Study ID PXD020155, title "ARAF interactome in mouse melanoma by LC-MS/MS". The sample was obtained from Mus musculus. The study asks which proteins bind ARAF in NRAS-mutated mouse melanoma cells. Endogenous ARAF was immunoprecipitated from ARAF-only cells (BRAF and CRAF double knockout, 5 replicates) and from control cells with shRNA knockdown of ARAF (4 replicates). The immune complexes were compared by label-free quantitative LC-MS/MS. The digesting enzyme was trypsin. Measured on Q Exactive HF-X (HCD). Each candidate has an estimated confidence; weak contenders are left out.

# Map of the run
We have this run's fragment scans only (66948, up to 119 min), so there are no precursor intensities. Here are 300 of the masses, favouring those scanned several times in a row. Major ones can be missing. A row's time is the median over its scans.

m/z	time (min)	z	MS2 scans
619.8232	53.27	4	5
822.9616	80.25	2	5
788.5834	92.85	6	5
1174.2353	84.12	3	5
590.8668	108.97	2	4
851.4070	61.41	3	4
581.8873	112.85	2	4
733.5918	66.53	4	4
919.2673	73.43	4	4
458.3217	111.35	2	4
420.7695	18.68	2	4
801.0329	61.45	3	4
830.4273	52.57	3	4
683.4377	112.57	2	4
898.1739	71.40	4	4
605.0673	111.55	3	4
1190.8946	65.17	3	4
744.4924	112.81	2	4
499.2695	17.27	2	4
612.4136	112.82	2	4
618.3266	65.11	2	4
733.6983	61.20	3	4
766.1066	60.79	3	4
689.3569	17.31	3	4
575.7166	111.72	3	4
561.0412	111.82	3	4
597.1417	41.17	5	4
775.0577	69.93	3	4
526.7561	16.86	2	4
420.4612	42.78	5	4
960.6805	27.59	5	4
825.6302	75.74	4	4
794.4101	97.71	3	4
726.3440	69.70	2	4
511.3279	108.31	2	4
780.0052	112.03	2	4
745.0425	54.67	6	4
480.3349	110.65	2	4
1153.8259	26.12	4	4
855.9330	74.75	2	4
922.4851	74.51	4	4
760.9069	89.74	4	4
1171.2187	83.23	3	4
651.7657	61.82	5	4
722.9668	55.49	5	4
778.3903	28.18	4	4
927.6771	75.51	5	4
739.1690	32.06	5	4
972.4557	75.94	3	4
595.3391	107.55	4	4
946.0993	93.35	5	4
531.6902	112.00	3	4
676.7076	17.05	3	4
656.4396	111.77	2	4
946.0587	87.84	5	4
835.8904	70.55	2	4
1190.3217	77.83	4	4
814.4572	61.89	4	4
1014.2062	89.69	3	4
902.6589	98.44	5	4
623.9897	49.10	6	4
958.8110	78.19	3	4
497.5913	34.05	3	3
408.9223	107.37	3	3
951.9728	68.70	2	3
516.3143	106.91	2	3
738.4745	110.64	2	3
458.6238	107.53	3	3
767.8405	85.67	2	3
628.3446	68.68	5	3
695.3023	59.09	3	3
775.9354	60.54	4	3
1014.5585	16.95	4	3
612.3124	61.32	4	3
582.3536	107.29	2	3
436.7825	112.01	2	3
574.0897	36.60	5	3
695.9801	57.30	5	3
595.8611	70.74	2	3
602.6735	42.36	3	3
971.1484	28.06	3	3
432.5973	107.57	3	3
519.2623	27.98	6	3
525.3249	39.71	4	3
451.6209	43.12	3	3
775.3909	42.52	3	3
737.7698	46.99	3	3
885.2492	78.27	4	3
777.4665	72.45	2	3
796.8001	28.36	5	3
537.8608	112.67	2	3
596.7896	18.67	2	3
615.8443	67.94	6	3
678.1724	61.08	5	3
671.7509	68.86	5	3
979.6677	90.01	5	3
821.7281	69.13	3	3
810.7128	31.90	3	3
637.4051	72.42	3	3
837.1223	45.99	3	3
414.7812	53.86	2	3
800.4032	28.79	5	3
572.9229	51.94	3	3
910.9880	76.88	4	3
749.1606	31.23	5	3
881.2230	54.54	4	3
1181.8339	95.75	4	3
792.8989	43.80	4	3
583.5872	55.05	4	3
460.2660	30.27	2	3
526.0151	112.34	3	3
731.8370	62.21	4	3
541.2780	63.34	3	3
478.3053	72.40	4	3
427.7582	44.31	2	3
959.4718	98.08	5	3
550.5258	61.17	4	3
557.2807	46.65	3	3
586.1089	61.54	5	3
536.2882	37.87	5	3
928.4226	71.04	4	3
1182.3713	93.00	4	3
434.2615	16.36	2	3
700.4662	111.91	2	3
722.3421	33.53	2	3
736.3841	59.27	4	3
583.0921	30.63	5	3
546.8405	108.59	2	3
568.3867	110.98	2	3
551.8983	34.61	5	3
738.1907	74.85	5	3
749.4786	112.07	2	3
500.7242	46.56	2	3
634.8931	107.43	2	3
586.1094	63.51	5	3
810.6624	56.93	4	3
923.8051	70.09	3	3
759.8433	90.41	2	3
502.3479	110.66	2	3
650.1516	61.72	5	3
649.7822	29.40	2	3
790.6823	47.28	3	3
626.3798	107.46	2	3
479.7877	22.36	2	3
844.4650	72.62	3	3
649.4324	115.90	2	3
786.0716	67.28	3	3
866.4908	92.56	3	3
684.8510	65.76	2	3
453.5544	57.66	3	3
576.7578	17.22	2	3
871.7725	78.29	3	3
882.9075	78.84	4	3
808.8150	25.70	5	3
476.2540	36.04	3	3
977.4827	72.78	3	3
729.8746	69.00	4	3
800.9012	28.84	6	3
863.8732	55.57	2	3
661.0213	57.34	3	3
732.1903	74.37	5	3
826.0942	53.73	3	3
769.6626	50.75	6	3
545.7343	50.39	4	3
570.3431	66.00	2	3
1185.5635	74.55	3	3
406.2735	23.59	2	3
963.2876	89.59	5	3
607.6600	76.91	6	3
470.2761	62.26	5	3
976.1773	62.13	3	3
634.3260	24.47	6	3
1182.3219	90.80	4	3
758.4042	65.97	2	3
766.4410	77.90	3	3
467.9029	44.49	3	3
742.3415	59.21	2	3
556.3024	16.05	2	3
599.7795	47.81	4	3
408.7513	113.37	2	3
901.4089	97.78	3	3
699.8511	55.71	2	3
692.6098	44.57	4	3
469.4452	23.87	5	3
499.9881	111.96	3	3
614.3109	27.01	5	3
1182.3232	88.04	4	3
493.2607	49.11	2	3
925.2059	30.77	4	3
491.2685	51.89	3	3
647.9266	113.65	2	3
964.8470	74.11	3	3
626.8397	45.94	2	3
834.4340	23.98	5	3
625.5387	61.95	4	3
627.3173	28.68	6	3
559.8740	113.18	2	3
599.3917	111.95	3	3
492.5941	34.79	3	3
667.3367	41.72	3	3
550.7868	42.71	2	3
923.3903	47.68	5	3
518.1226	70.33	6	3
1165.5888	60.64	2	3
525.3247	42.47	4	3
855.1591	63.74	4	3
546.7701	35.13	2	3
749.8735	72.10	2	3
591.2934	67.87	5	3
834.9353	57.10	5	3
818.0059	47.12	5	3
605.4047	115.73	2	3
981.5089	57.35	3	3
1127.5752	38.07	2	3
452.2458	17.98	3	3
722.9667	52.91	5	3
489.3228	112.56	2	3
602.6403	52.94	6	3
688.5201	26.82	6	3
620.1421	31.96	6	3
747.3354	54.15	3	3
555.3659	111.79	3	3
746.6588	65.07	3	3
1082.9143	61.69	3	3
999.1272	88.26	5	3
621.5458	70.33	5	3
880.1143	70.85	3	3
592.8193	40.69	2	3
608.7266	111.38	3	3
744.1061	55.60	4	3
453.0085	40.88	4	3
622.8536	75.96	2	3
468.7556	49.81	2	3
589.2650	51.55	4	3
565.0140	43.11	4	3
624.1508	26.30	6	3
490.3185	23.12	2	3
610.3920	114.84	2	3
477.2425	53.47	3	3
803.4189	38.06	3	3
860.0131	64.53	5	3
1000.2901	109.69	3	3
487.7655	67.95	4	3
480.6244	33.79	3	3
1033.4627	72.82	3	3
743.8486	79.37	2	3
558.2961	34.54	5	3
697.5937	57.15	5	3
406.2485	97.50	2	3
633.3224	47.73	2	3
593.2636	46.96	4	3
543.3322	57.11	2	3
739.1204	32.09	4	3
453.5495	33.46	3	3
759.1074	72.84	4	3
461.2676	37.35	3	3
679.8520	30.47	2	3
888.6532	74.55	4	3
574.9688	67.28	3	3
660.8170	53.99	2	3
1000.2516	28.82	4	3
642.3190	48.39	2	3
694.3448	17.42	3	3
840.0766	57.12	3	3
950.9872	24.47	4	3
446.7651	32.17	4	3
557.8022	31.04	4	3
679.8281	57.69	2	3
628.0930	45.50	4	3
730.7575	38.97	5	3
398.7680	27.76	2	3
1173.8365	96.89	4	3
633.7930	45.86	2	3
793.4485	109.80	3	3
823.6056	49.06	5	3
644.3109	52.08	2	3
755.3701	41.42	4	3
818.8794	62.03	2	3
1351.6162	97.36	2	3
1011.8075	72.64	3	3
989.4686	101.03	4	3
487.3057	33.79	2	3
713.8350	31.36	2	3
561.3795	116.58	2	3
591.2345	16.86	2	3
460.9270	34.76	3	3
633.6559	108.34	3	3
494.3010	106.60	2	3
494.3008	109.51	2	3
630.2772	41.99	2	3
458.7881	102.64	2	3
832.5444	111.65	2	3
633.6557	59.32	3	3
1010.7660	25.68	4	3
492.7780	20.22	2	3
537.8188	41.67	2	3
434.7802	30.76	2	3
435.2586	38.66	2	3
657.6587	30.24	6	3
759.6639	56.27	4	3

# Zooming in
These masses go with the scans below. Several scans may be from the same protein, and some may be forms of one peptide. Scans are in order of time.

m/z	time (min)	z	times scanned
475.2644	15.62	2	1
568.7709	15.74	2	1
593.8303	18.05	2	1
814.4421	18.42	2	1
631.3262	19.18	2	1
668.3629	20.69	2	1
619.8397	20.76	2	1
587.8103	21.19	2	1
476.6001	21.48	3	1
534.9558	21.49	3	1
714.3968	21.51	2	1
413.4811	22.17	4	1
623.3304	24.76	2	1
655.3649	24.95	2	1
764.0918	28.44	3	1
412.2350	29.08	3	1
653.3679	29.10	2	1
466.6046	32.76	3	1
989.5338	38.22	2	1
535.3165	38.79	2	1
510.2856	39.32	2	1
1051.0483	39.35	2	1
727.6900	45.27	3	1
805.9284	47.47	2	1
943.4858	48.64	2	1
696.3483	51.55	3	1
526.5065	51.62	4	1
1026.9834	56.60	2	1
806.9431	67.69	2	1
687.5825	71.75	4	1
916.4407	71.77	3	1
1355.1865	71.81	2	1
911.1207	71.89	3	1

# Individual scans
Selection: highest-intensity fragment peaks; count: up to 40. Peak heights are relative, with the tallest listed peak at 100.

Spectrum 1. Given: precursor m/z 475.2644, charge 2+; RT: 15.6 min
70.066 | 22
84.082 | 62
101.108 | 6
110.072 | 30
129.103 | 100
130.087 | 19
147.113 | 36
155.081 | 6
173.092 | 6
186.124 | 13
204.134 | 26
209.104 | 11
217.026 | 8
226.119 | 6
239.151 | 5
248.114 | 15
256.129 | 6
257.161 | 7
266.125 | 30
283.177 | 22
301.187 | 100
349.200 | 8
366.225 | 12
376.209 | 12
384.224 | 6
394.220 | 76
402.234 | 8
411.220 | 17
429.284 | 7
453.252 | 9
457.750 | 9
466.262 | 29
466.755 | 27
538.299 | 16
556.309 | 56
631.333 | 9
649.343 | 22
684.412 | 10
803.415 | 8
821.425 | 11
Fragment annotation:
  147.113 y1 +K
  204.134 y2 +G
  301.187 y3 +P
  402.234 y4 +T
  556.309 y6 +PG
  821.425 y9 +GAH
  411.220 y9++
  186.124 b2 +KG
  257.161 b3 +A
  394.220 b4 +H
  649.343 b7 +PGT
  803.415 b9 +PG
  129.103 y1-H2O
  130.087 y1-NH3
  283.177 y3-H2O
  384.224 y4-H2O
  538.299 y6-H2O
  239.151 b3-H2O
  376.209 b4-H2O
  631.333 b7-H2O
  101.108 a1
  366.225 a4
  466.262 parent-H2O++
  466.755 parent-NH3++
  155.081 internal PG
  209.104 internal AH
  256.129 internal PGT
  266.125 internal GAH
  70.066 imm. P
  84.082 imm. K-NH3
  110.072 imm. H
First choice: KGAHPGTPGK
Posterior probability: 99%
Source protein: Treacle protein (Tcof1, O08784)

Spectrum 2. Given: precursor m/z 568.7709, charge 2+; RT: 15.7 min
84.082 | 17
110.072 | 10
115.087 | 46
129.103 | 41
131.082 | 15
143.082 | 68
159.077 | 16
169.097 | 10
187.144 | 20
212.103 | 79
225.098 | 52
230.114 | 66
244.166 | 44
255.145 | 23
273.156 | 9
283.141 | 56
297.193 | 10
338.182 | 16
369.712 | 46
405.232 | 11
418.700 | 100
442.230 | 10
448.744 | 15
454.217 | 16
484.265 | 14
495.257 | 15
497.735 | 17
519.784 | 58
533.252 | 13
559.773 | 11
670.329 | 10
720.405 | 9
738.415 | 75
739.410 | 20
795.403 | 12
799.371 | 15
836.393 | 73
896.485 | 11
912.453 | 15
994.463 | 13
Fragment annotation:
  244.166 y2 +PK
  836.393 y7
  418.700 y7++
  454.217 y8++ +A
  994.463 y9 +S
  497.735 y9++
  533.252 y10++ +A
  143.082 b2 +AA
  230.114 b3 +S
  129.103 y1-H2O
  442.230 y4-H3PO4
  738.415 y7-H3PO4
  369.712 y7-H3PO4++
  405.232 y8-H3PO4++
  896.485 y9-H3PO4
  448.744 y9-H3PO4++
  484.265 y10-H3PO4++
  212.103 b3-H2O
  283.141 b4-H2O
  795.403 b9-H3PO4
  115.087 a2
  519.784 parent-H3PO4++
  131.082 internal AS-CO
  159.077 internal AS
  169.097 internal AP
  297.193 internal PAK
  84.082 imm. K-NH3
First choice: AASAPAKES[Phospho]PK
Posterior probability: 95%
Source protein: Treacle protein (Tcof1, O08784)

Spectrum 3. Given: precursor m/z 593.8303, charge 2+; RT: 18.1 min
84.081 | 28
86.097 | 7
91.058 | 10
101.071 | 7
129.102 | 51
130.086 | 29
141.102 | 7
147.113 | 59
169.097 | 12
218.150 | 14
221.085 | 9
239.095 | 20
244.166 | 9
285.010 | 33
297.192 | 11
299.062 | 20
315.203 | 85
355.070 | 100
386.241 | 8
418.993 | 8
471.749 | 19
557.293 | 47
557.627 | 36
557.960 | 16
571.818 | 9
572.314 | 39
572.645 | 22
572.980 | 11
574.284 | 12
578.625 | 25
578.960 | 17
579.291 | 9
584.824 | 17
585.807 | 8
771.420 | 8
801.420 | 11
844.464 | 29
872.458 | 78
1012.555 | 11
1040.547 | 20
Fragment annotation:
  147.113 y1 +K
  218.150 y2 +A
  315.203 y3 +P
  386.241 y4 +A
  572.314 b5
  801.420 b8 +AAS
  872.458 b9 +A
  1040.547 b11 +PA
  129.102 y1-H2O
  130.086 y1-NH3
  297.192 y3-H2O
  844.464 a9
  1012.555 a11
  584.824 parent-H2O++
  84.081 imm. K-NH3
  101.071 imm. Q
First choice: TSQVRAASAPAK
Posterior probability: 90%
Source protein: Treacle protein (Tcof1, O08784)

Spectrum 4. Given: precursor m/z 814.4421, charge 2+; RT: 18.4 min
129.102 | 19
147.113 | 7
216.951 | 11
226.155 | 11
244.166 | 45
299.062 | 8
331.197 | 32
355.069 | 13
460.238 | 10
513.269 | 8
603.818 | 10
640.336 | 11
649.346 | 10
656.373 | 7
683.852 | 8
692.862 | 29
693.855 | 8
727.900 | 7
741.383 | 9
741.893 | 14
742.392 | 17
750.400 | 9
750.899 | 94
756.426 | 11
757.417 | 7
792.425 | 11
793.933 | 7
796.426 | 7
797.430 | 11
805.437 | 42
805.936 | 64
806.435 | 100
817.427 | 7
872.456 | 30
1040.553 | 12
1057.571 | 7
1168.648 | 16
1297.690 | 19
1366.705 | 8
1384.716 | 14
Compared with scan 3, the neutral mass is about 441.22 Da heavier. The peaks in common include scan 3's b9, b11 and y1. Shifted by that mass: that scan's y3 to 756.426 (y7 here).
Fragment annotation:
  147.113 y1 +K
  244.166 y2 +P
  331.197 y3 +S
  460.238 y4 +E
  756.426 y7 +PAK
  656.373 y13++
  872.456 b9
  1040.553 b11 +PA
  1168.648 b12 +K
  1297.690 b13 +E
  649.346 b13++
  1384.716 b14 +S
  692.862 b14++
  741.383 b15++ +P
  129.102 y1-H2O
  226.155 y2-H2O
  640.336 b13-H2O++
  1366.705 b14-H2O
  683.852 b14-H2O++
  805.437 parent-H2O++
  805.936 parent-NH3++
  513.269 internal PAKES
  806.435 parent-NH3++ isotope
First choice: TSQVRAASAPAKESPK
Posterior probability: 90%
Source protein: Treacle protein (Tcof1, O08784)

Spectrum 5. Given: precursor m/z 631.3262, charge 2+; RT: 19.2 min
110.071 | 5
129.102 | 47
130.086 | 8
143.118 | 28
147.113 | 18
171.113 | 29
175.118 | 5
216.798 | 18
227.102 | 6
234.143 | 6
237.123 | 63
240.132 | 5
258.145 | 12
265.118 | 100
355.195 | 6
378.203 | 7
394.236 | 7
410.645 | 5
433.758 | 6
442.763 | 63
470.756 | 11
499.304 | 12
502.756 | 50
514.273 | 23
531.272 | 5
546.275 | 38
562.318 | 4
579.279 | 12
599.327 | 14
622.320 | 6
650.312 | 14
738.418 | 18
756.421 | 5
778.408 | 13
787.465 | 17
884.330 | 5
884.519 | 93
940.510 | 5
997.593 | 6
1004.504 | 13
Fragment annotation:
  147.113 y1 +K
  234.143 y2 +S
  579.279 y5 +PM[Oxidation]T
  650.312 y6 +A
  778.408 y7 +K
  1004.504 y9 +PE
  502.756 y9++
  546.275 y10++ +S
  171.113 b2 +AV
  258.145 b3 +S
  355.195 b4 +P
  129.102 y1-H2O
  130.086 y1-NH3
  940.510 y9-CH4SO
  470.756 y9-CH4SO++
  514.273 y10-CH4SO++
  240.132 b3-H2O
  143.118 a2
  599.327 parent-CH4SO++
  622.320 parent-H2O++
First choice: AVSPEKAPM[Oxidation]TSK
Posterior probability: 95%
Alternatives: AVSPEKAP[Oxidation]MTSK (prob. 5%)
Source protein: Treacle protein (Tcof1, O08784)

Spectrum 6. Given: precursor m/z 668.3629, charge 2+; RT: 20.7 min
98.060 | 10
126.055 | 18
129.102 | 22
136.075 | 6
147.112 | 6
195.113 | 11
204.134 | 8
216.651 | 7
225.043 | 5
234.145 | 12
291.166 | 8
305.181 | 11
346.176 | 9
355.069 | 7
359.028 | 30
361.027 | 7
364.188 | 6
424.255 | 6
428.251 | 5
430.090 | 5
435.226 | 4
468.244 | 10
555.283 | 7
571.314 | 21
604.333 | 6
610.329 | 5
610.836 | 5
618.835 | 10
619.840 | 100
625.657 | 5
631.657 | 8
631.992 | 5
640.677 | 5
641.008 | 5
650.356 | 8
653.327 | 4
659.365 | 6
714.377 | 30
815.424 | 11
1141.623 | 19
Fragment annotation:
  147.112 y1 +K
  204.134 y2 +G
  291.166 y3 +S
  714.377 y8
  815.424 y9 +T
  1141.623 y12 +PTK
  571.314 y12++
  619.840 y13++ +P
  195.113 b2 +PP
  129.102 y1-H2O
  610.836 y13-H2O++
  659.365 parent-H2O++
  424.255 internal PPTK
  428.251 internal PTKT
First choice: PPPTKTPPASASGK
Posterior probability: 90%
Source protein: Treacle protein (Tcof1, O08784)

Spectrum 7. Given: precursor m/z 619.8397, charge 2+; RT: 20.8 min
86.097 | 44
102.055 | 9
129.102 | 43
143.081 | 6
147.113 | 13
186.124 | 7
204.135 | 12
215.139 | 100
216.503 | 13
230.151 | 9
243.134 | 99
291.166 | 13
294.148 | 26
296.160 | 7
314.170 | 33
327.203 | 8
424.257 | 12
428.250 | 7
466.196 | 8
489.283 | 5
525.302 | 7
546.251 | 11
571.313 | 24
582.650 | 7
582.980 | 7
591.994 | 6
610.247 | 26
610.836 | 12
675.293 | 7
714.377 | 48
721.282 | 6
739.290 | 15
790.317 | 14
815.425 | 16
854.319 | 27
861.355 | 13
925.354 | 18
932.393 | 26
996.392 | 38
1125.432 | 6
Relative to scan 6, this peptide measures about 97.05 Da lighter. The peaks in common include scan 6's y1, y2, y3, y8, y9 and y12++.
Fragment annotation:
  147.113 y1 +K
  204.135 y2 +G
  291.166 y3 +S
  714.377 y8
  815.425 y9 +T
  571.313 y12++ +PTK
  296.160 b3 +PPT
  424.257 b4 +K
  525.302 b5 +T
  129.102 y1-H2O
  186.124 y2-H2O
  610.836 parent-H2O++
  327.203 internal PTK
  428.250 internal PTKT
First choice: PPTKTPPASASGK
Posterior probability: 99%
Source protein: Treacle protein (Tcof1, O08784)

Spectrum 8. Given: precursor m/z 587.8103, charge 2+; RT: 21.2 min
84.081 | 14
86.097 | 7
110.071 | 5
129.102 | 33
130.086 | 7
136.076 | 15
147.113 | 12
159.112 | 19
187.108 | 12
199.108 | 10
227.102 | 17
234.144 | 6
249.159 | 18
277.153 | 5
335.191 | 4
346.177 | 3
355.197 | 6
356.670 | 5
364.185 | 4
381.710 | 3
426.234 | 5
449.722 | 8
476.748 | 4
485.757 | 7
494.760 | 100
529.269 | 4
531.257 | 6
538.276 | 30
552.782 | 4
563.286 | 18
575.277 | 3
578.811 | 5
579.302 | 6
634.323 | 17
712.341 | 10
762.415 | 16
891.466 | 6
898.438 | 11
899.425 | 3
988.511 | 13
Compared with scan 5, the neutral mass is about 87.03 Da lighter. Shared peaks include that scan's y1 and y2. Shifted by that mass: scan 5's y6 to 563.286 (y5 here).
Fragment annotation:
  147.113 y1 +K
  234.144 y2 +S
  335.191 y3 +T
  563.286 y5 +PM
  634.323 y6 +A
  762.415 y7 +K
  381.710 y7++
  891.466 y8 +E
  988.511 y9 +P
  494.760 y9++
  538.276 y10++ +S
  187.108 b2 +VS
  355.197 b7++
  129.102 y1-H2O
  130.086 y1-NH3
  485.757 y9-H2O++
  529.269 y10-H2O++
  159.112 a2
  579.302 parent-NH3++
  199.108 internal PE-CO
  227.102 internal PE
  426.234 internal PEKA
  84.081 imm. K-NH3
First choice: VSPEKAPMTSK
Posterior probability: 99%
Source protein: Treacle protein (Tcof1, O08784)

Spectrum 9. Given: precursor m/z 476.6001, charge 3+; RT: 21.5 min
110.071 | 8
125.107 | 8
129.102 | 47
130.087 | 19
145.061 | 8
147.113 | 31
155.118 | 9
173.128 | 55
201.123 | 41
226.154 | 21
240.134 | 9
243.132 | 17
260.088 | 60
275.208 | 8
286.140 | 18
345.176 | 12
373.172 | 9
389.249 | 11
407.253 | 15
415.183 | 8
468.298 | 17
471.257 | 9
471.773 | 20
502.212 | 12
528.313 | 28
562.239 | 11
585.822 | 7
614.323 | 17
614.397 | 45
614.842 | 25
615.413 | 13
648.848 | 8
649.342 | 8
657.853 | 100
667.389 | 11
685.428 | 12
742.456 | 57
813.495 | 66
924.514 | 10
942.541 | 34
Fragment annotation:
  147.113 y1 +K
  275.208 y2 +K
  389.249 y3 +N
  614.397 y5 +PK
  685.428 y6 +A
  742.456 y7 +G
  813.495 y8 +A
  407.253 y8++
  942.541 y9 +E
  471.773 y9++
  528.313 y10++ +L
  585.822 y11++ +D
  657.853 y13++ +SG
  201.123 b2 +LS
  373.172 b4 +GD
  129.102 y1-H2O
  130.087 y1-NH3
  924.514 y9-H2O
  648.848 y13-H2O++
  649.342 y13-NH3++
  240.134 b3-H2O
  173.128 a2
  345.176 a4
  145.061 internal SG
  226.154 internal PK
  243.132 internal LE
  260.088 internal SGD
  286.140 internal GDL
  415.183 internal GDLE
First choice: LSGDLEAGAPKNKK
Posterior probability: 99%
Source protein: Treacle protein (Tcof1, O08784)

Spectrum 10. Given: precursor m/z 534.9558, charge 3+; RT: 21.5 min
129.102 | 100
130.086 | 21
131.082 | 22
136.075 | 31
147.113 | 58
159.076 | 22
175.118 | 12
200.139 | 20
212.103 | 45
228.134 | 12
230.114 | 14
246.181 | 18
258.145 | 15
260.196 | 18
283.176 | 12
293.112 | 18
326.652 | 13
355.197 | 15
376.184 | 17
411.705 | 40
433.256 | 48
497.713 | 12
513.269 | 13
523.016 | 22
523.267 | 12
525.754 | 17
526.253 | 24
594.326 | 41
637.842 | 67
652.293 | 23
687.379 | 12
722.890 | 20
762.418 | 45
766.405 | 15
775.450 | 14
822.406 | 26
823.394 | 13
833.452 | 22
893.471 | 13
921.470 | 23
Fragment annotation:
  147.113 y1 +K
  762.418 y7
  833.452 y8 +A
  594.326 y11++ +PEK
  637.842 y12++ +S
  687.379 y13++ +V
  722.890 y14++ +A
  766.405 y15++ +S
  159.076 b2 +AS
  230.114 b3 +A
  513.269 b6 +VSP
  129.102 y1-H2O
  130.086 y1-NH3
  200.139 y2-H2O
  212.103 b3-H2O
  921.470 b10-NH3
  131.082 a2
  258.145 internal EK
  355.197 internal PEK
First choice: ASAVSPEKAPMTSKAK
Posterior probability: 99%
Source protein: Treacle protein (Tcof1, O08784)

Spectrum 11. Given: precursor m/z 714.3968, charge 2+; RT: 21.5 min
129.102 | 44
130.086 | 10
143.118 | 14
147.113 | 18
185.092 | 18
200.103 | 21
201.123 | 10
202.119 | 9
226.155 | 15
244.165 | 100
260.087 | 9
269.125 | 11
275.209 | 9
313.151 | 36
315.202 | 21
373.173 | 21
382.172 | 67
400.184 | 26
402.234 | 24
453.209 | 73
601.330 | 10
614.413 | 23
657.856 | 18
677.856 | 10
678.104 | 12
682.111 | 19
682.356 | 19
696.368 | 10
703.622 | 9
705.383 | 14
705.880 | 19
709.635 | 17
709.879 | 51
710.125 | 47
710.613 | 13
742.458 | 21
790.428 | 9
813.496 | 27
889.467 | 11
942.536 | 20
Same neutral mass as scan 9, at another charge and at about the same time. Shared peaks include scan 9's b2, b4, y1, y2, y7, y8, y9 and y13++.
Fragment annotation:
  147.113 y1 +K
  275.209 y2 +K
  742.458 y7
  813.496 y8 +A
  942.536 y9 +E
  657.856 y13++
  201.123 b2 +LS
  373.173 b4 +GD
  129.102 y1-H2O
  130.086 y1-NH3
  705.880 parent-NH3++
  200.103 internal AGA
  260.087 internal SGD
First choice: LSGDLEAGAPKNKK
Posterior probability: 99%
Source protein: Treacle protein (Tcof1, O08784)

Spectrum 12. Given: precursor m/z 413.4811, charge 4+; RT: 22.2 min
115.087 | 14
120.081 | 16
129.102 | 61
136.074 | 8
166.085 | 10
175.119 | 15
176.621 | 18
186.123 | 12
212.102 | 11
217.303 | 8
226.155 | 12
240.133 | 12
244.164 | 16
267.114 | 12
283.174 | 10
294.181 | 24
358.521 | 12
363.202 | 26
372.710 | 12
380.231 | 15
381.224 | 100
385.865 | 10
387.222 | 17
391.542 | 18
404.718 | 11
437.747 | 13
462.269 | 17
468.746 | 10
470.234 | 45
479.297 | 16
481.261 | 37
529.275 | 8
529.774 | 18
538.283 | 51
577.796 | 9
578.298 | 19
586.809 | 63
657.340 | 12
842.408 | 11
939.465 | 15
Fragment annotation:
  175.119 y1 +R
  387.222 y7++
  437.747 y8++ +T
  481.261 y9++ +S
  538.283 y10++ +N
  586.809 y11++ +P
  391.542 y11+++
  186.123 b2 +GK
  283.174 b3 +P
  380.231 b4 +P
  479.297 b5 +V
  657.340 y6-NH3
  529.275 y10-H2O++
  529.774 y10-NH3++
  578.298 y11-NH3++
  363.202 b4-NH3
  462.269 b5-NH3
  212.102 internal PN
  226.155 internal KP
  294.181 internal PPV
First choice: GKPPVPNSTVSARGQR
Posterior probability: 99%
Source protein: Treacle protein (Tcof1, O08784)

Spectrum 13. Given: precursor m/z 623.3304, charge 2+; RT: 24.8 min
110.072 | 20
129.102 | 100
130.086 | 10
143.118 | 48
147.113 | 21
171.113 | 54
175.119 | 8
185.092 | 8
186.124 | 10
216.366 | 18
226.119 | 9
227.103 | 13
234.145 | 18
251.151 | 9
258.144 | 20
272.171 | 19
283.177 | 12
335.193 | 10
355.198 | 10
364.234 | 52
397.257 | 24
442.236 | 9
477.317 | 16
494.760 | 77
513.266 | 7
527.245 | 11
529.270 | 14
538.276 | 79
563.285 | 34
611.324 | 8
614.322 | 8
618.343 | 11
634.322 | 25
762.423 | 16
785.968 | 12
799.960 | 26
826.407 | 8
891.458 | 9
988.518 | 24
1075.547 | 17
Against scan 5, this peptide measures about 15.99 Da lighter. Shared peaks include scan 5's b2, b3, b4, y1 and y2. Moved by the same mass, divided by the ion's charge: that scan's y5 to 563.285, y6 to 634.322, y7 to 762.423, y9 to 988.518, y9++ to 494.760.
Fragment annotation:
  147.113 y1 +K
  234.145 y2 +S
  335.193 y3 +T
  563.285 y5 +PM
  634.322 y6 +A
  762.423 y7 +K
  891.458 y8 +E
  988.518 y9 +P
  494.760 y9++
  1075.547 y10 +S
  538.276 y10++
  171.113 b2 +AV
  258.144 b3 +S
  355.198 b4 +P
  129.102 y1-H2O
  130.086 y1-NH3
  529.270 y10-H2O++
  143.118 a2
  614.322 parent-H2O++
  185.092 internal SP
  227.103 internal PE
First choice: AVSPEKAPMTSK
Posterior probability: 99%
Source protein: Treacle protein (Tcof1, O08784)

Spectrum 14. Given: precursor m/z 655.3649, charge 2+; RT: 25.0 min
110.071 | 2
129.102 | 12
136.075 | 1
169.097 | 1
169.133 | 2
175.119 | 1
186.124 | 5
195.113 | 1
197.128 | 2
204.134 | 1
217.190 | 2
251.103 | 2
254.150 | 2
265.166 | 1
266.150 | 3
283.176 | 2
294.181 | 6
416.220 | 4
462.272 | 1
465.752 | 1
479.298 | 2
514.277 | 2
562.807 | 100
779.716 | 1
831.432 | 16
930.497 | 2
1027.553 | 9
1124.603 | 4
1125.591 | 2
Compared with scan 12, this peptide measures about 341.18 Da lighter. Shared peaks include scan 12's b2, b3, b5 and y1. Moved by the same mass, divided by the ion's charge: that scan's y11++ to 416.220 (y8++ here).
Fragment annotation:
  175.119 y1 +R
  831.432 y8
  416.220 y8++
  930.497 y9 +V
  465.752 y9++
  1027.553 y10 +P
  514.277 y10++
  1124.603 y11 +P
  562.807 y11++
  186.124 b2 +GK
  283.176 b3 +P
  479.298 b5 +PV
  169.097 b2-NH3
  265.166 b3-H2O
  266.150 b3-NH3
  462.272 b5-NH3
  169.133 internal PV-CO
  195.113 internal PP
  197.128 internal PV
  294.181 internal PPV
First choice: GKPPVPNSTVSAR
Posterior probability: 90%
Source protein: Treacle protein (Tcof1, O08784)

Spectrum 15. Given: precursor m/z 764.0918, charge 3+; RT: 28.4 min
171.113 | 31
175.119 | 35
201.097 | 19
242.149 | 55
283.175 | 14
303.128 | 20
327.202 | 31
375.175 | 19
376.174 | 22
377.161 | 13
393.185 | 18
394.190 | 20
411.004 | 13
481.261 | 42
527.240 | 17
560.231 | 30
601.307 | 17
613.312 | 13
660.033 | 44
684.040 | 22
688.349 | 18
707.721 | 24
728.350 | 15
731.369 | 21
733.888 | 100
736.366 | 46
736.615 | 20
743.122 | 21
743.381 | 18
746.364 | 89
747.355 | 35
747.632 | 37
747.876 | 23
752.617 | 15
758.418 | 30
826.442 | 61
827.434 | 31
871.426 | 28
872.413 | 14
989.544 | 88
Fragment annotation:
  175.119 y1 +R
  481.261 y9++
  733.888 y14++
  826.442 y16++ +GK
  989.544 y19++ +PTK
  171.113 b2 +AV
  242.149 b3 +A
  758.418 parent-NH3+++
  283.175 internal GKP
  327.202 internal PTK
First choice: AVAAPTKGKPPVPN[Deamidated]STVSARGQR
Posterior probability: 85%
Source protein: Treacle protein (Tcof1, O08784)

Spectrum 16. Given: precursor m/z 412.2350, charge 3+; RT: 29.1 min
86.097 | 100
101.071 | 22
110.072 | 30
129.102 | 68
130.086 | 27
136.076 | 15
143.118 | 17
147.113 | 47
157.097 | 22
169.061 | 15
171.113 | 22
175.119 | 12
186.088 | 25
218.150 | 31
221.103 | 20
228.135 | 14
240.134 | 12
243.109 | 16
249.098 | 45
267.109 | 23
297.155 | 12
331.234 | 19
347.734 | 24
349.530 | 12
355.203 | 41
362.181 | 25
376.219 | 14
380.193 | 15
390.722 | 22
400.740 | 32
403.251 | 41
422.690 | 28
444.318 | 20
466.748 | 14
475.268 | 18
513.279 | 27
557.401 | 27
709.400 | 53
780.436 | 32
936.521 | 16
Fragment annotation:
  147.113 y1 +K
  376.219 y3 +TQ
  513.279 y4 +H
  709.400 y6 +PV
  355.203 y6++
  780.436 y7 +A
  390.722 y7++
  936.521 y9 +GV
  171.113 b2 +LG
  129.102 y1-H2O
  130.086 y1-NH3
  143.118 a2
  157.097 internal GV
  186.088 internal GQ
  228.135 internal GVA
  243.109 internal GQG
  86.097 imm. L/I
  101.071 imm. Q
  110.072 imm. H
First choice: LGQGVAPVHTQK
Posterior probability: 99%
Source protein: Treacle protein (Tcof1, O08784)

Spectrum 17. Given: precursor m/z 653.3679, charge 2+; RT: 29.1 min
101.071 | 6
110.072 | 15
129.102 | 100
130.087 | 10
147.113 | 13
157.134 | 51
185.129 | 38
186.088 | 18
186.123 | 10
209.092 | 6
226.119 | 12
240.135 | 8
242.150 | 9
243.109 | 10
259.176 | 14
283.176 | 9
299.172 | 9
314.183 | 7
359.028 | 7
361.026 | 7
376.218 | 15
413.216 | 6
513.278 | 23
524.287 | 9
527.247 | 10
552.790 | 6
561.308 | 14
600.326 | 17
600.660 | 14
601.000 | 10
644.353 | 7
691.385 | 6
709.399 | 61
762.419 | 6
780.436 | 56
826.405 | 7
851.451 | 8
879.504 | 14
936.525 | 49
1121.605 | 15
Relative to scan 16, the neutral mass is about 71.04 Da heavier. Shared peaks include that scan's y1, y3, y4, y6, y7 and y9. Shifted by that mass: that scan's b2 to 242.150 (b3 here).
Fragment annotation:
  147.113 y1 +K
  376.218 y3 +TQ
  513.278 y4 +H
  709.399 y6 +PV
  780.436 y7 +A
  879.504 y8 +V
  936.525 y9 +G
  1121.605 y11 +GQ
  561.308 y11++
  185.129 b2 +AL
  242.150 b3 +G
  129.102 y1-H2O
  130.087 y1-NH3
  691.385 y6-H2O
  762.419 y7-H2O
  524.287 y10-NH3++
  552.790 y11-NH3++
  157.134 a2
  186.088 internal GQ
  243.109 internal GQG
  299.172 internal LGQ
  101.071 imm. Q
  110.072 imm. H
First choice: ALGQGVAPVHTQK
Posterior probability: 99%
Source protein: Treacle protein (Tcof1, O08784)

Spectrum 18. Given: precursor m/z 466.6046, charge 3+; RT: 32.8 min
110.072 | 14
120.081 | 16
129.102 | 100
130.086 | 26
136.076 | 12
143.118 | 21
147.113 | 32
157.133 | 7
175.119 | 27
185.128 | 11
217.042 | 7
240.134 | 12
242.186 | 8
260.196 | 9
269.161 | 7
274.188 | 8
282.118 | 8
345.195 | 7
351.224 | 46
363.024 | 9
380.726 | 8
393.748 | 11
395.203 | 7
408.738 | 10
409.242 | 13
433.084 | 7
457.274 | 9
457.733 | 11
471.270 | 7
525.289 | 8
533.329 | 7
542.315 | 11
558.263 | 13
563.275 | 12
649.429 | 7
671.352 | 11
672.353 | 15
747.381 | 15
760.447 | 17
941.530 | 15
Fragment annotation:
  147.113 y1 +K
  260.196 y2 +I
  941.530 y9
  471.270 y9++
  457.274 b4
  129.102 y1-H2O
  130.086 y1-NH3
  242.186 y2-H2O
First choice: AKEKPDGELLGIK
Posterior probability: 80%
Source protein: Treacle protein (Tcof1, O08784), if the peptide is right

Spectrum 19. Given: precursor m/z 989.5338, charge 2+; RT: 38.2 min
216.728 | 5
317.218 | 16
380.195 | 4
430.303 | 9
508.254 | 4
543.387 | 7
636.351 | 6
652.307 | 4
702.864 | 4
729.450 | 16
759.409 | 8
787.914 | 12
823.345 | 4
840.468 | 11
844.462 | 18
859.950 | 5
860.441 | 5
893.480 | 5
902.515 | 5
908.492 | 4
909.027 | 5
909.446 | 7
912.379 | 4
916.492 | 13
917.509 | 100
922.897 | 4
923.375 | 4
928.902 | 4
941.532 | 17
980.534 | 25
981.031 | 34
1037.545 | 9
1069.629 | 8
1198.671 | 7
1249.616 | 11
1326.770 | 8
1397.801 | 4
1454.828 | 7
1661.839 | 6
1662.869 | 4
Fragment annotation:
  317.218 y3 +GIK
  430.303 y4 +L
  543.387 y5 +L
  729.450 y7 +GE
  941.532 y9 +PD
  1069.629 y10 +K
  1198.671 y11 +E
  1326.770 y12 +K
  1397.801 y13 +A
  1454.828 y14 +G
  840.468 y16++ +PQ
  917.509 y18++ +PG
  652.307 b8
  909.446 b10 +KE
  1037.545 b11 +K
  1249.616 b13 +PD
  1661.839 b17
  859.950 b18++ +G
  916.492 b19++ +I
  908.492 y18-H2O++
  980.534 parent-H2O++
  981.031 parent-NH3++
  380.195 internal PGPQ
  508.254 internal PGPQGA
First choice: GSPGPQGAKEKPDGELLGIK
Posterior probability: 99%
Source protein: Treacle protein (Tcof1, O08784)

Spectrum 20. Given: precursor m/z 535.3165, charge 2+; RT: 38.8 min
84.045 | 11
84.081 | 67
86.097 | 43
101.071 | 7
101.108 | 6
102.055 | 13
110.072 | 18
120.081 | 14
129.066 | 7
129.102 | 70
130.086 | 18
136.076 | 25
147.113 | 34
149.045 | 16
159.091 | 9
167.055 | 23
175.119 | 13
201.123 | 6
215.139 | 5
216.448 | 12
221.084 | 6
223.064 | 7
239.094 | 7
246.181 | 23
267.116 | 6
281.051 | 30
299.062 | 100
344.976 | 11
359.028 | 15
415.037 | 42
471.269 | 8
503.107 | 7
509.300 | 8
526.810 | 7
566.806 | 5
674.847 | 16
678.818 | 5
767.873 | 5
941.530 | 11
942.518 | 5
Fragment annotation:
  147.113 y1 +K
  941.530 y9
  471.269 y9++
  129.102 y1-H2O
  130.086 y1-NH3
  101.108 a1
  526.810 parent-NH3++
  84.045 imm. E-H2O
  84.081 imm. K-NH3
  86.097 imm. L/I
  102.055 imm. E
First choice: KPDGELLGIK
Posterior probability: 50%
Source protein: Treacle protein (Tcof1, O08784), if the peptide is right

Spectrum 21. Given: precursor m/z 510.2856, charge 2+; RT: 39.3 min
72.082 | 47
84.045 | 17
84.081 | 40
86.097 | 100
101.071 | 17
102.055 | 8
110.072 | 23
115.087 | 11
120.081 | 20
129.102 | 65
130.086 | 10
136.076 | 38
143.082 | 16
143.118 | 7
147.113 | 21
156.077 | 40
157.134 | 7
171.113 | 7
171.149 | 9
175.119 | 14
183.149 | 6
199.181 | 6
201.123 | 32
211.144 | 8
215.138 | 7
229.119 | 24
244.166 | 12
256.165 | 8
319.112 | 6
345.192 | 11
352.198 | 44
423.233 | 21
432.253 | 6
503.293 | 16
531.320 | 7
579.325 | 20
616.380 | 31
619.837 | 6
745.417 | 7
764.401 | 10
Fragment annotation:
  156.077 y1 +H
  352.198 y3 +PV
  423.233 y4 +A
  579.325 y6 +GV
  764.401 y8 +GQ
  143.082 b2 +AA
  256.165 b3 +L
  115.087 a2
  143.118 internal LG-CO
  171.113 internal LG
  72.082 imm. V
  84.045 imm. Q-NH3
  86.097 imm. L/I
  101.071 imm. Q
  110.072 imm. H
First choice: AALGQGVAPVH
Posterior probability: 99%
Source protein: Treacle protein (Tcof1, O08784)

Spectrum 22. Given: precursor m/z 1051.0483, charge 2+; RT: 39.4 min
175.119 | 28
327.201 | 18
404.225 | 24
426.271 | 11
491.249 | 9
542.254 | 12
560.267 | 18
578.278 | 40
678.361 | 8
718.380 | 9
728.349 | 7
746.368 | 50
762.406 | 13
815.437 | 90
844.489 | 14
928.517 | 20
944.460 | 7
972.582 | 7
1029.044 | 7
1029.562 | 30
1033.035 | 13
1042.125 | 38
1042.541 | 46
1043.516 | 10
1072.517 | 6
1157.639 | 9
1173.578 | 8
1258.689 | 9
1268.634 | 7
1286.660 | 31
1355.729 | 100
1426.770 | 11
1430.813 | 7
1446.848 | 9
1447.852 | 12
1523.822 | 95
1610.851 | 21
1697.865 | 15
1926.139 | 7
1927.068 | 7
Fragment annotation:
  175.119 y1 +R
  404.225 y3 +TQ
  718.380 y6 +NSI
  815.437 y7 +P
  928.517 y8 +L
  1029.562 y9 +T
  1157.639 y10 +Q
  1258.689 y11 +T
  1355.729 y12 +P
  678.361 y12++
  1426.770 y13 +A
  1523.822 y14 +P
  762.406 y14++
  1610.851 y15 +S
  491.249 b5
  578.278 b6 +S
  746.368 b8 +PA
  944.460 b10 +PT
  1072.517 b11 +Q
  1173.578 b12 +T
  1286.660 b13 +L
  1697.865 b17
  560.267 b6-H2O
  728.349 b8-H2O
  1268.634 b13-H2O
  1042.541 parent-NH3++
First choice: KSTSSSPAPTQTLPNSITQR
Posterior probability: 99%
Source protein: Treacle protein (Tcof1, O08784)

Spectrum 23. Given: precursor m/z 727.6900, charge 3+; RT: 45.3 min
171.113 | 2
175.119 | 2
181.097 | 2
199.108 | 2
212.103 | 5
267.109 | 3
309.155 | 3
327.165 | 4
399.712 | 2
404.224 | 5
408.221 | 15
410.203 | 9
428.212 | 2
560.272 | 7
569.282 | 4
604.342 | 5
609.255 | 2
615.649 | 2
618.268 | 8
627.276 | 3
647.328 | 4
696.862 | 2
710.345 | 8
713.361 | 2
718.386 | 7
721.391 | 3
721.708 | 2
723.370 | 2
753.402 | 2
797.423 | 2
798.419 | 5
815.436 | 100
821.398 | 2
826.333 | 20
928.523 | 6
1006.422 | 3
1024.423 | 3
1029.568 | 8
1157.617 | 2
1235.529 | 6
Against scan 22, the neutral mass is about 79.97 Da heavier. The peaks in common include that scan's y1, y3, y6, y7, y8, y9 and y10. Moved by the same mass: scan 22's b8 to 826.333, b10 to 1024.423.
Fragment annotation:
  175.119 y1 +R
  404.224 y3 +TQ
  604.342 y5 +SI
  718.386 y6 +N
  815.436 y7 +P
  408.221 y7++
  928.523 y8 +L
  1029.568 y9 +T
  1157.617 y10 +Q
  826.333 b8
  1024.423 b10 +PT
  627.276 b12++ +QT
  797.423 y7-H2O
  798.419 y7-NH3
  399.712 y7-NH3++
  753.402 y14-H2O++
  199.108 b2-NH3
  560.272 b6-H3PO4
  1006.422 b10-H2O
  1235.529 b12-H2O
  618.268 b12-H2O++
  212.103 internal PN
  309.155 internal PTQ-H2O
  327.165 internal PTQ
  428.212 internal PTQT
First choice: KSTSSS[Phospho]PAPTQTLPNSITQR
Posterior probability: 60%
Alternatives: KSTSS[Phospho]SPAPTQTLPNSITQR (prob. 15%); KSTS[Phospho]SSPAPTQTLPNSITQR (prob. 10%)
Source protein: Treacle protein (Tcof1, O08784)

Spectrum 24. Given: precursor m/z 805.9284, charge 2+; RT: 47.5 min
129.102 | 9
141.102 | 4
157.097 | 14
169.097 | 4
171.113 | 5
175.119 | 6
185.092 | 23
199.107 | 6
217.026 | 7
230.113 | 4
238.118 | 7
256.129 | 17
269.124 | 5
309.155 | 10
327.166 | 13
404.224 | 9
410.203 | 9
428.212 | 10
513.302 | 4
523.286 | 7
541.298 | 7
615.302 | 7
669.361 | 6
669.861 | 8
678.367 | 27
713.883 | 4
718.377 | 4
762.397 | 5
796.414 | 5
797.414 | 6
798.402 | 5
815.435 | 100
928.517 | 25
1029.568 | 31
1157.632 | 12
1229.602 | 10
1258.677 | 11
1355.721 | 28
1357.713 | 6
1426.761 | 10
Compared with scan 22, the neutral mass is about 490.24 Da lighter. The peaks in common include that scan's y7, y8, y9, y10, y11, y12, y12++ and y13. Shifted by that mass: scan 22's b8 to 256.129 (b3 here), b13 to 796.414 (b8 here).
Fragment annotation:
  175.119 y1 +R
  404.224 y3 +TQ
  718.377 y6 +NSI
  815.435 y7 +P
  928.517 y8 +L
  1029.568 y9 +T
  1157.632 y10 +Q
  1258.677 y11 +T
  1355.721 y12 +P
  678.367 y12++
  1426.761 y13 +A
  713.883 y13++
  185.092 b2 +SP
  256.129 b3 +A
  796.414 b8
  798.402 y7-NH3
  669.361 y12-H2O++
  238.118 b3-H2O
  157.097 a2
  797.414 parent-NH3++
  141.102 internal PA-CO
  169.097 internal PA
  171.113 internal PT-CO
  199.107 internal PT
  230.113 internal TQ
  309.155 internal PTQ-H2O
  327.166 internal PTQ
  428.212 internal PTQT
  541.298 internal PTQTL
  669.861 y12-H2O++ isotope
First choice: SPAPTQTLPNSITQR
Posterior probability: 99%
Source protein: Treacle protein (Tcof1, O08784)

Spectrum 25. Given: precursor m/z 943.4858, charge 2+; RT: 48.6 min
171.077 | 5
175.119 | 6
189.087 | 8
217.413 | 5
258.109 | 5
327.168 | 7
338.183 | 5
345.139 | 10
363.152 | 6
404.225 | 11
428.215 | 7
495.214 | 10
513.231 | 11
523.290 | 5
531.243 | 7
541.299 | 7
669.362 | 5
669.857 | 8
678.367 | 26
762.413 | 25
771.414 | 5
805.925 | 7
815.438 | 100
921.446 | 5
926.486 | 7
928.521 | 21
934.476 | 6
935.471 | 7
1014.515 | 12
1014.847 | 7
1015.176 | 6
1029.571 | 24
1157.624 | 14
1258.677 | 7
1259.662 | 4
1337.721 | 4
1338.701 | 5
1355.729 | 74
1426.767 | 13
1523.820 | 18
Against scan 22, this peptide measures about 215.12 Da lighter. Shared peaks include that scan's y9, y10, y11, y12, y12++, y13, y14 and y14++. Shifted by that mass: scan 22's b6 to 363.152 (b4 here), b8 to 531.243 (b6 here).
Fragment annotation:
  175.119 y1 +R
  404.225 y3 +TQ
  815.438 y7
  928.521 y8 +L
  1029.571 y9 +T
  1157.624 y10 +Q
  1258.677 y11 +T
  1355.729 y12 +P
  678.367 y12++
  1426.767 y13 +A
  1523.820 y14 +P
  762.413 y14++
  805.925 y15++ +S
  189.087 b2 +TS
  363.152 b4 +SS
  531.243 b6 +PA
  1337.721 y12-H2O
  1338.701 y12-NH3
  669.362 y12-H2O++
  669.857 y12-NH3++
  171.077 b2-H2O
  258.109 b3-H2O
  345.139 b4-H2O
  513.231 b6-H2O
  934.476 parent-H2O++
  327.168 internal PTQ
  428.215 internal PTQT
  541.299 internal PTQTL
First choice: TSSSPAPTQTLPNSITQR
Posterior probability: 99%
Source protein: Treacle protein (Tcof1, O08784)

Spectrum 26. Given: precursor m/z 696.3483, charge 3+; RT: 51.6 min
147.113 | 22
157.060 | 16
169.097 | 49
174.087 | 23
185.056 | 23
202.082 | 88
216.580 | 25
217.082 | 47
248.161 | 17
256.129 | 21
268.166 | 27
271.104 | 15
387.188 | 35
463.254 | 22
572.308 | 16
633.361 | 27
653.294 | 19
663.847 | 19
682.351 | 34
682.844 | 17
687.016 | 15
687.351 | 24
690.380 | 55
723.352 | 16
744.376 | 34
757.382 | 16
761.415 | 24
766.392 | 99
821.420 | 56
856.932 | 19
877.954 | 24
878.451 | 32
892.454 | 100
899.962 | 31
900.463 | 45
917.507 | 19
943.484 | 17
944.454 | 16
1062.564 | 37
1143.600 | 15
Fragment annotation: none made
First choice: none found

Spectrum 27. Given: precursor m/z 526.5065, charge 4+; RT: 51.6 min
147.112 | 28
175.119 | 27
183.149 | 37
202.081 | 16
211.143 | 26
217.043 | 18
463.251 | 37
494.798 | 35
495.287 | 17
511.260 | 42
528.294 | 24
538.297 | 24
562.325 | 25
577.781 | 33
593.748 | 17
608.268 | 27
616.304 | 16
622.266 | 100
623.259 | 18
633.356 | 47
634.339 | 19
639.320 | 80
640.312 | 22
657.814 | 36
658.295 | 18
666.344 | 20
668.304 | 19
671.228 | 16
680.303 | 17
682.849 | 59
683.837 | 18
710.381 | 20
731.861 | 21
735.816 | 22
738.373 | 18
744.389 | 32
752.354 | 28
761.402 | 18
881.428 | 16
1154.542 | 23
Fragment annotation:
  147.112 y1 +K
  463.251 y4 +NTT
  562.325 y5 +V
  633.356 y6 +A
  761.402 y7 +Q
  202.081 b2 +NS
  744.389 y7-NH3
First choice: NSSPAVPAPTPEGVQAVNTTK and a calcium ion in place of two protons (+37.947 Da), position not fixed by the fragments
Posterior probability: 40%
Source protein: Treacle protein (Tcof1, O08784), if the peptide is right

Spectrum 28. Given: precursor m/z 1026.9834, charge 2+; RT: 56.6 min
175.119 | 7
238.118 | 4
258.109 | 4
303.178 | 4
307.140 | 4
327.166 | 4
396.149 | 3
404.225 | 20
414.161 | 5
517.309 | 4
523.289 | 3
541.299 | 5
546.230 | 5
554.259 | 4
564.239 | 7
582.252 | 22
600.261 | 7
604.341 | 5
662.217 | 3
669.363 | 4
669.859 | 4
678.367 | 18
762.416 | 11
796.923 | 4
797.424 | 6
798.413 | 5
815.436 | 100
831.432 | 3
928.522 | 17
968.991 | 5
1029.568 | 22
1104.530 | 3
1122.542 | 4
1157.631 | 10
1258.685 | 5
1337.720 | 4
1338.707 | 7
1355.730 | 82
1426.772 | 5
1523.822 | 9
Compared with scan 22, the neutral mass is about 48.13 Da lighter. Recurring here: that scan's y9, y10, y11, y12, y12++, y13, y14 and y14++.
Fragment annotation:
  175.119 y1 +R
  303.178 y2 +Q
  404.225 y3 +T
  517.309 y4 +I
  604.341 y5 +S
  815.436 y7 +PN
  928.522 y8 +L
  1029.568 y9 +T
  1157.631 y10 +Q
  1258.685 y11 +T
  1355.730 y12 +P
  678.367 y12++
  1426.772 y13 +A
  1523.822 y14 +P
  762.416 y14++
  797.424 y7-H2O
  798.413 y7-NH3
  1337.720 y12-H2O
  1338.707 y12-NH3
  669.363 y12-H2O++
  669.859 y12-NH3++
  796.923 y15-H3PO4++
  258.109 b3-H2O
  600.261 b7-H3PO4
  327.166 internal PTQ
  541.299 internal PTQTL
First choice: STSSS[Phospho]PAPTQTLPNSITQR
Posterior probability: 90%
Source protein: Treacle protein (Tcof1, O08784)

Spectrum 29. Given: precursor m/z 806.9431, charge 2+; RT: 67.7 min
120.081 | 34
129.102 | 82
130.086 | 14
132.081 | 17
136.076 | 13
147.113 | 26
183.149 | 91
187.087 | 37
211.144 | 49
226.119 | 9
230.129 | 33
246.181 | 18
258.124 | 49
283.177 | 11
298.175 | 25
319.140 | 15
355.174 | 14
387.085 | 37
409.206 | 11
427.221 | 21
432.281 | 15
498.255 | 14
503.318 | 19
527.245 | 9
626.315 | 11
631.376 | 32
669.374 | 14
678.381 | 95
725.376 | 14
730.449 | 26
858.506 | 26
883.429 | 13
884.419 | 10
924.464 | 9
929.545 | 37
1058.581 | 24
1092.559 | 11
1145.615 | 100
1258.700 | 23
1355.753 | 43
Fragment annotation:
  147.113 y1 +K
  246.181 y2 +V
  432.281 y4 +SV
  503.318 y5 +A
  631.376 y6 +Q
  730.449 y7 +V
  858.506 y8 +Q
  929.545 y9 +A
  1058.581 y10 +E
  1145.615 y11 +S
  1258.700 y12 +L
  1355.753 y13 +P
  678.381 y13++
  258.124 b2 +AW
  355.174 b3 +P
  883.429 b8
  129.102 y1-H2O
  130.086 y1-NH3
  669.374 y13-H2O++
  230.129 a2
  183.149 internal PL-CO
  211.144 internal PL
  298.175 internal PLS
  427.221 internal PLSE
  498.255 internal PLSEA
  626.315 internal PLSEAQ
First choice: AWPLSEAQVQASVVK
Posterior probability: 90%
Source protein: Treacle protein (Tcof1, O08784)

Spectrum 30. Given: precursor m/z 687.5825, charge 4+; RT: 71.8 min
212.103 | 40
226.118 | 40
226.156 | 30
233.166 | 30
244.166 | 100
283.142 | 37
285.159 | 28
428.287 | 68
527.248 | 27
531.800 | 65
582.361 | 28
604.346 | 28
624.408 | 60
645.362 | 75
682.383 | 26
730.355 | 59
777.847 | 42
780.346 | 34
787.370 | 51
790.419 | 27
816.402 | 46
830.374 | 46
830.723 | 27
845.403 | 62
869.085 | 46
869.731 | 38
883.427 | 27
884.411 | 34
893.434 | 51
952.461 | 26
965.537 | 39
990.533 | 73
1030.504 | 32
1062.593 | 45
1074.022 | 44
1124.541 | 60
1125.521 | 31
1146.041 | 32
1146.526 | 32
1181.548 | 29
Fragment annotation:
  244.166 y2 +PK
  582.361 y5 +PIQ
  965.537 y9
  1062.593 y10 +P
  531.800 y10++
  1030.504 y19++
  1074.022 y20++ +S
  1124.541 y21++ +T
  226.156 y2-H2O
  283.142 b4-H2O
First choice: AAASAQTSSAVETLPMMPPQSAPIQPK + a calcium ion in place of two protons (+37.947 Da) (site open)
Posterior probability: 40%
Source protein: Treacle protein (Tcof1, O08784), if the peptide is right

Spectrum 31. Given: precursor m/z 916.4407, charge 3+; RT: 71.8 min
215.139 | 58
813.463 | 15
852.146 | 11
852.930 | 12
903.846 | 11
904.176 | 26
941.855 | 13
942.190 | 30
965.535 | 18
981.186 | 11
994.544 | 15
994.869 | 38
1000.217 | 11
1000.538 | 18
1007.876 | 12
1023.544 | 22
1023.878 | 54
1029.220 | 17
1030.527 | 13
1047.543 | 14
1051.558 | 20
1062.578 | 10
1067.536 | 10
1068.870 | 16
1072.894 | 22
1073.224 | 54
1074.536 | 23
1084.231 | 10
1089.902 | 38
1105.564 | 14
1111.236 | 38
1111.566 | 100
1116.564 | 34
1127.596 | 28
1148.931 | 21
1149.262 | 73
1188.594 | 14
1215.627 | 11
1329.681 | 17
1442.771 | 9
Fragment annotation:
  965.535 y9
  1062.578 y10 +P
  1188.594 y22++
First choice: AAASAQTSSAVETLPMMPPQSAPIQPK with a potassium ion in place of a proton (+37.956 Da); the site is not settled
Posterior probability: 30%
Source protein: Treacle protein (Tcof1, O08784), if the peptide is right

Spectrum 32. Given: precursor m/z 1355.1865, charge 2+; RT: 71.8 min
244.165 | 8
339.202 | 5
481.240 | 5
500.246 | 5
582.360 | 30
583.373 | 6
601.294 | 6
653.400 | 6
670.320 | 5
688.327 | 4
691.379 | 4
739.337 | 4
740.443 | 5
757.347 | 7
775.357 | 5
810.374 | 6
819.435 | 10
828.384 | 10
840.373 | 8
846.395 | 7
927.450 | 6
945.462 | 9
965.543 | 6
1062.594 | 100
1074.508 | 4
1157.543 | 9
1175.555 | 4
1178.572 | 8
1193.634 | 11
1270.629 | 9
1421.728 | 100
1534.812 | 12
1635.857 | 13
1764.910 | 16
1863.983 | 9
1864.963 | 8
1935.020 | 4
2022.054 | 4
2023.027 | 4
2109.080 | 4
Fragment annotation:
  244.165 y2 +PK
  582.360 y5 +PIQ
  653.400 y6 +A
  965.543 y9 +PQS
  1062.594 y10 +P
  1193.634 y11 +M
  1421.728 y13 +PM
  1534.812 y14 +L
  1635.857 y15 +T
  1764.910 y16 +E
  1863.983 y17 +V
  1935.020 y18 +A
  2022.054 y19 +S
  2109.080 y20 +S
  500.246 b6
  601.294 b7 +T
  688.327 b8 +S
  775.357 b9 +S
  846.395 b10 +A
  945.462 b11 +V
  1074.508 b12 +E
  1175.555 b13 +T
  670.320 b8-H2O
  757.347 b9-H2O
  828.384 b10-H2O
  927.450 b11-H2O
  1157.543 b13-H2O
  1270.629 b14-H2O
  339.202 internal PIQ
  481.240 internal PPQSA
First choice: AAASAQTSSAVETLPMMPPQSAPIQPK
Posterior probability: 99%
Source protein: Treacle protein (Tcof1, O08784)

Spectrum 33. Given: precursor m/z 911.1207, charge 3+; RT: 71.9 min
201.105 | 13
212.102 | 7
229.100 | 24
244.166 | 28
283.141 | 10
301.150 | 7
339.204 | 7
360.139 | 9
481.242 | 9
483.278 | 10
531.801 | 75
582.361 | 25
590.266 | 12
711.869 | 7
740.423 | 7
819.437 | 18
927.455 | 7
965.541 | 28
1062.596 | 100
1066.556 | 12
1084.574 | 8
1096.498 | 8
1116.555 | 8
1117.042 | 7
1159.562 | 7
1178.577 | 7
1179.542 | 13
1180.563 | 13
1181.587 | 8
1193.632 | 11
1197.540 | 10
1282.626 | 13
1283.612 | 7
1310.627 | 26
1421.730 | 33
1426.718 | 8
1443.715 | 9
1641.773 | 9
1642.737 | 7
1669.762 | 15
Fragment annotation:
  244.166 y2 +PK
  582.361 y5 +PIQ
  740.423 y7 +SA
  965.541 y9 +PQ
  483.278 y9++
  1062.596 y10 +P
  531.801 y10++
  1193.632 y11 +M
  1421.730 y13 +PM
  1116.555 y21++
  301.150 b4
  1096.498 b12
  1197.540 b13 +T
  1310.627 b14 +L
  1669.762 b17 +PMM
  283.141 b4-H2O
  927.455 b11-H2O
  1179.542 b13-H2O
  1282.626 a14
  201.105 internal PM-CO
  229.100 internal PM
  339.204 internal PIQ
  360.139 internal PMM
  481.242 internal PPQSA
First choice: AAASAQTSSAVETLPMMPPQSAPIQPK with a sodium ion in place of a proton (+21.982 Da); the site is not settled
Posterior probability: 40%
Source protein: Treacle protein (Tcof1, O08784), if the peptide is right

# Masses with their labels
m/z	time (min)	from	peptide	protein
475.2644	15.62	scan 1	KGAHPGTPGK	Tcof1
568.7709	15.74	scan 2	AASAPAKES[Phospho]PK	Tcof1
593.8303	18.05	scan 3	TSQVRAASAPAK	Tcof1
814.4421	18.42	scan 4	TSQVRAASAPAKESPK	Tcof1
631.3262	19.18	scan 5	AVSPEKAPM[Oxidation]TSK (site uncertain)	Tcof1
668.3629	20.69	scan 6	PPPTKTPPASASGK	Tcof1
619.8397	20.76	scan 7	PPTKTPPASASGK	Tcof1
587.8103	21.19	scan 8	VSPEKAPMTSK	Tcof1
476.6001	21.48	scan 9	LSGDLEAGAPKNKK	Tcof1
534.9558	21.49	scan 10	ASAVSPEKAPMTSKAK	Tcof1
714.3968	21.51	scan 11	LSGDLEAGAPKNKK	Tcof1
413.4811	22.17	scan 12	GKPPVPNSTVSARGQR	Tcof1
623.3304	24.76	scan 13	AVSPEKAPMTSK	Tcof1
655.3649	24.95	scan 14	GKPPVPNSTVSAR	Tcof1
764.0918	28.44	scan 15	AVAAPTKGKPPVPN[Deamidated]STVSARGQR	Tcof1
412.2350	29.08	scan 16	LGQGVAPVHTQK	Tcof1
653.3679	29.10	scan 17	ALGQGVAPVHTQK	Tcof1
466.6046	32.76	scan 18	AKEKPDGELLGIK (uncertain)	Tcof1, if the peptide is right
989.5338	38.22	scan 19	GSPGPQGAKEKPDGELLGIK	Tcof1
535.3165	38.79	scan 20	KPDGELLGIK (uncertain)	Tcof1, if the peptide is right
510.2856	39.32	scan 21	AALGQGVAPVH	Tcof1
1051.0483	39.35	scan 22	KSTSSSPAPTQTLPNSITQR	Tcof1
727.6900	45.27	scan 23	KSTSSS[Phospho]PAPTQTLPNSITQR (site uncertain)	Tcof1
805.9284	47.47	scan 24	SPAPTQTLPNSITQR	Tcof1
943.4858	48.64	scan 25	TSSSPAPTQTLPNSITQR	Tcof1
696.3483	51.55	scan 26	not assigned	-
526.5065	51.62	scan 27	NSSPAVPAPTPEGVQAVNTTK with a calcium ion in place of two protons (+37.947 Da) (unlocalised) (only a guess)	Tcof1, if the peptide is right
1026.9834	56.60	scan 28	STSSS[Phospho]PAPTQTLPNSITQR	Tcof1
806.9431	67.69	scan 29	AWPLSEAQVQASVVK	Tcof1
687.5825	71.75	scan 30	AAASAQTSSAVETLPMMPPQSAPIQPK + a calcium ion in place of two protons (+37.947 Da) (site open) (only a guess)	Tcof1, if the peptide is right
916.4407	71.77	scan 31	AAASAQTSSAVETLPMMPPQSAPIQPK, carrying a potassium ion in place of a proton (+37.956 Da) at an undetermined site (only a guess)	Tcof1, if the peptide is right
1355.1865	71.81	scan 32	AAASAQTSSAVETLPMMPPQSAPIQPK	Tcof1
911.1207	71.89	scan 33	AAASAQTSSAVETLPMMPPQSAPIQPK and a sodium ion in place of a proton (+21.982 Da), position not fixed by the fragments (only a guess)	Tcof1, if the peptide is right

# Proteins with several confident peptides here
- Scans 1, 2, 3, 4, 5, 6, 7, 8, 9, 10, 11, 12, 13, 14, 15, 16, 17, 19, 21, 22, 23, 24, 25, 28, 29 and 32: 23 peptides of Treacle protein (Tcof1, O08784). These scans cover residues 636-649, 694-730, 781-806, 937-963, 1123-1142, 1147-1161, 1190-1203, 1212-1227 and 1241-1260 of its 1320 residues. Scans 18, 20, 27, 30, 31 and 33 may belong here too.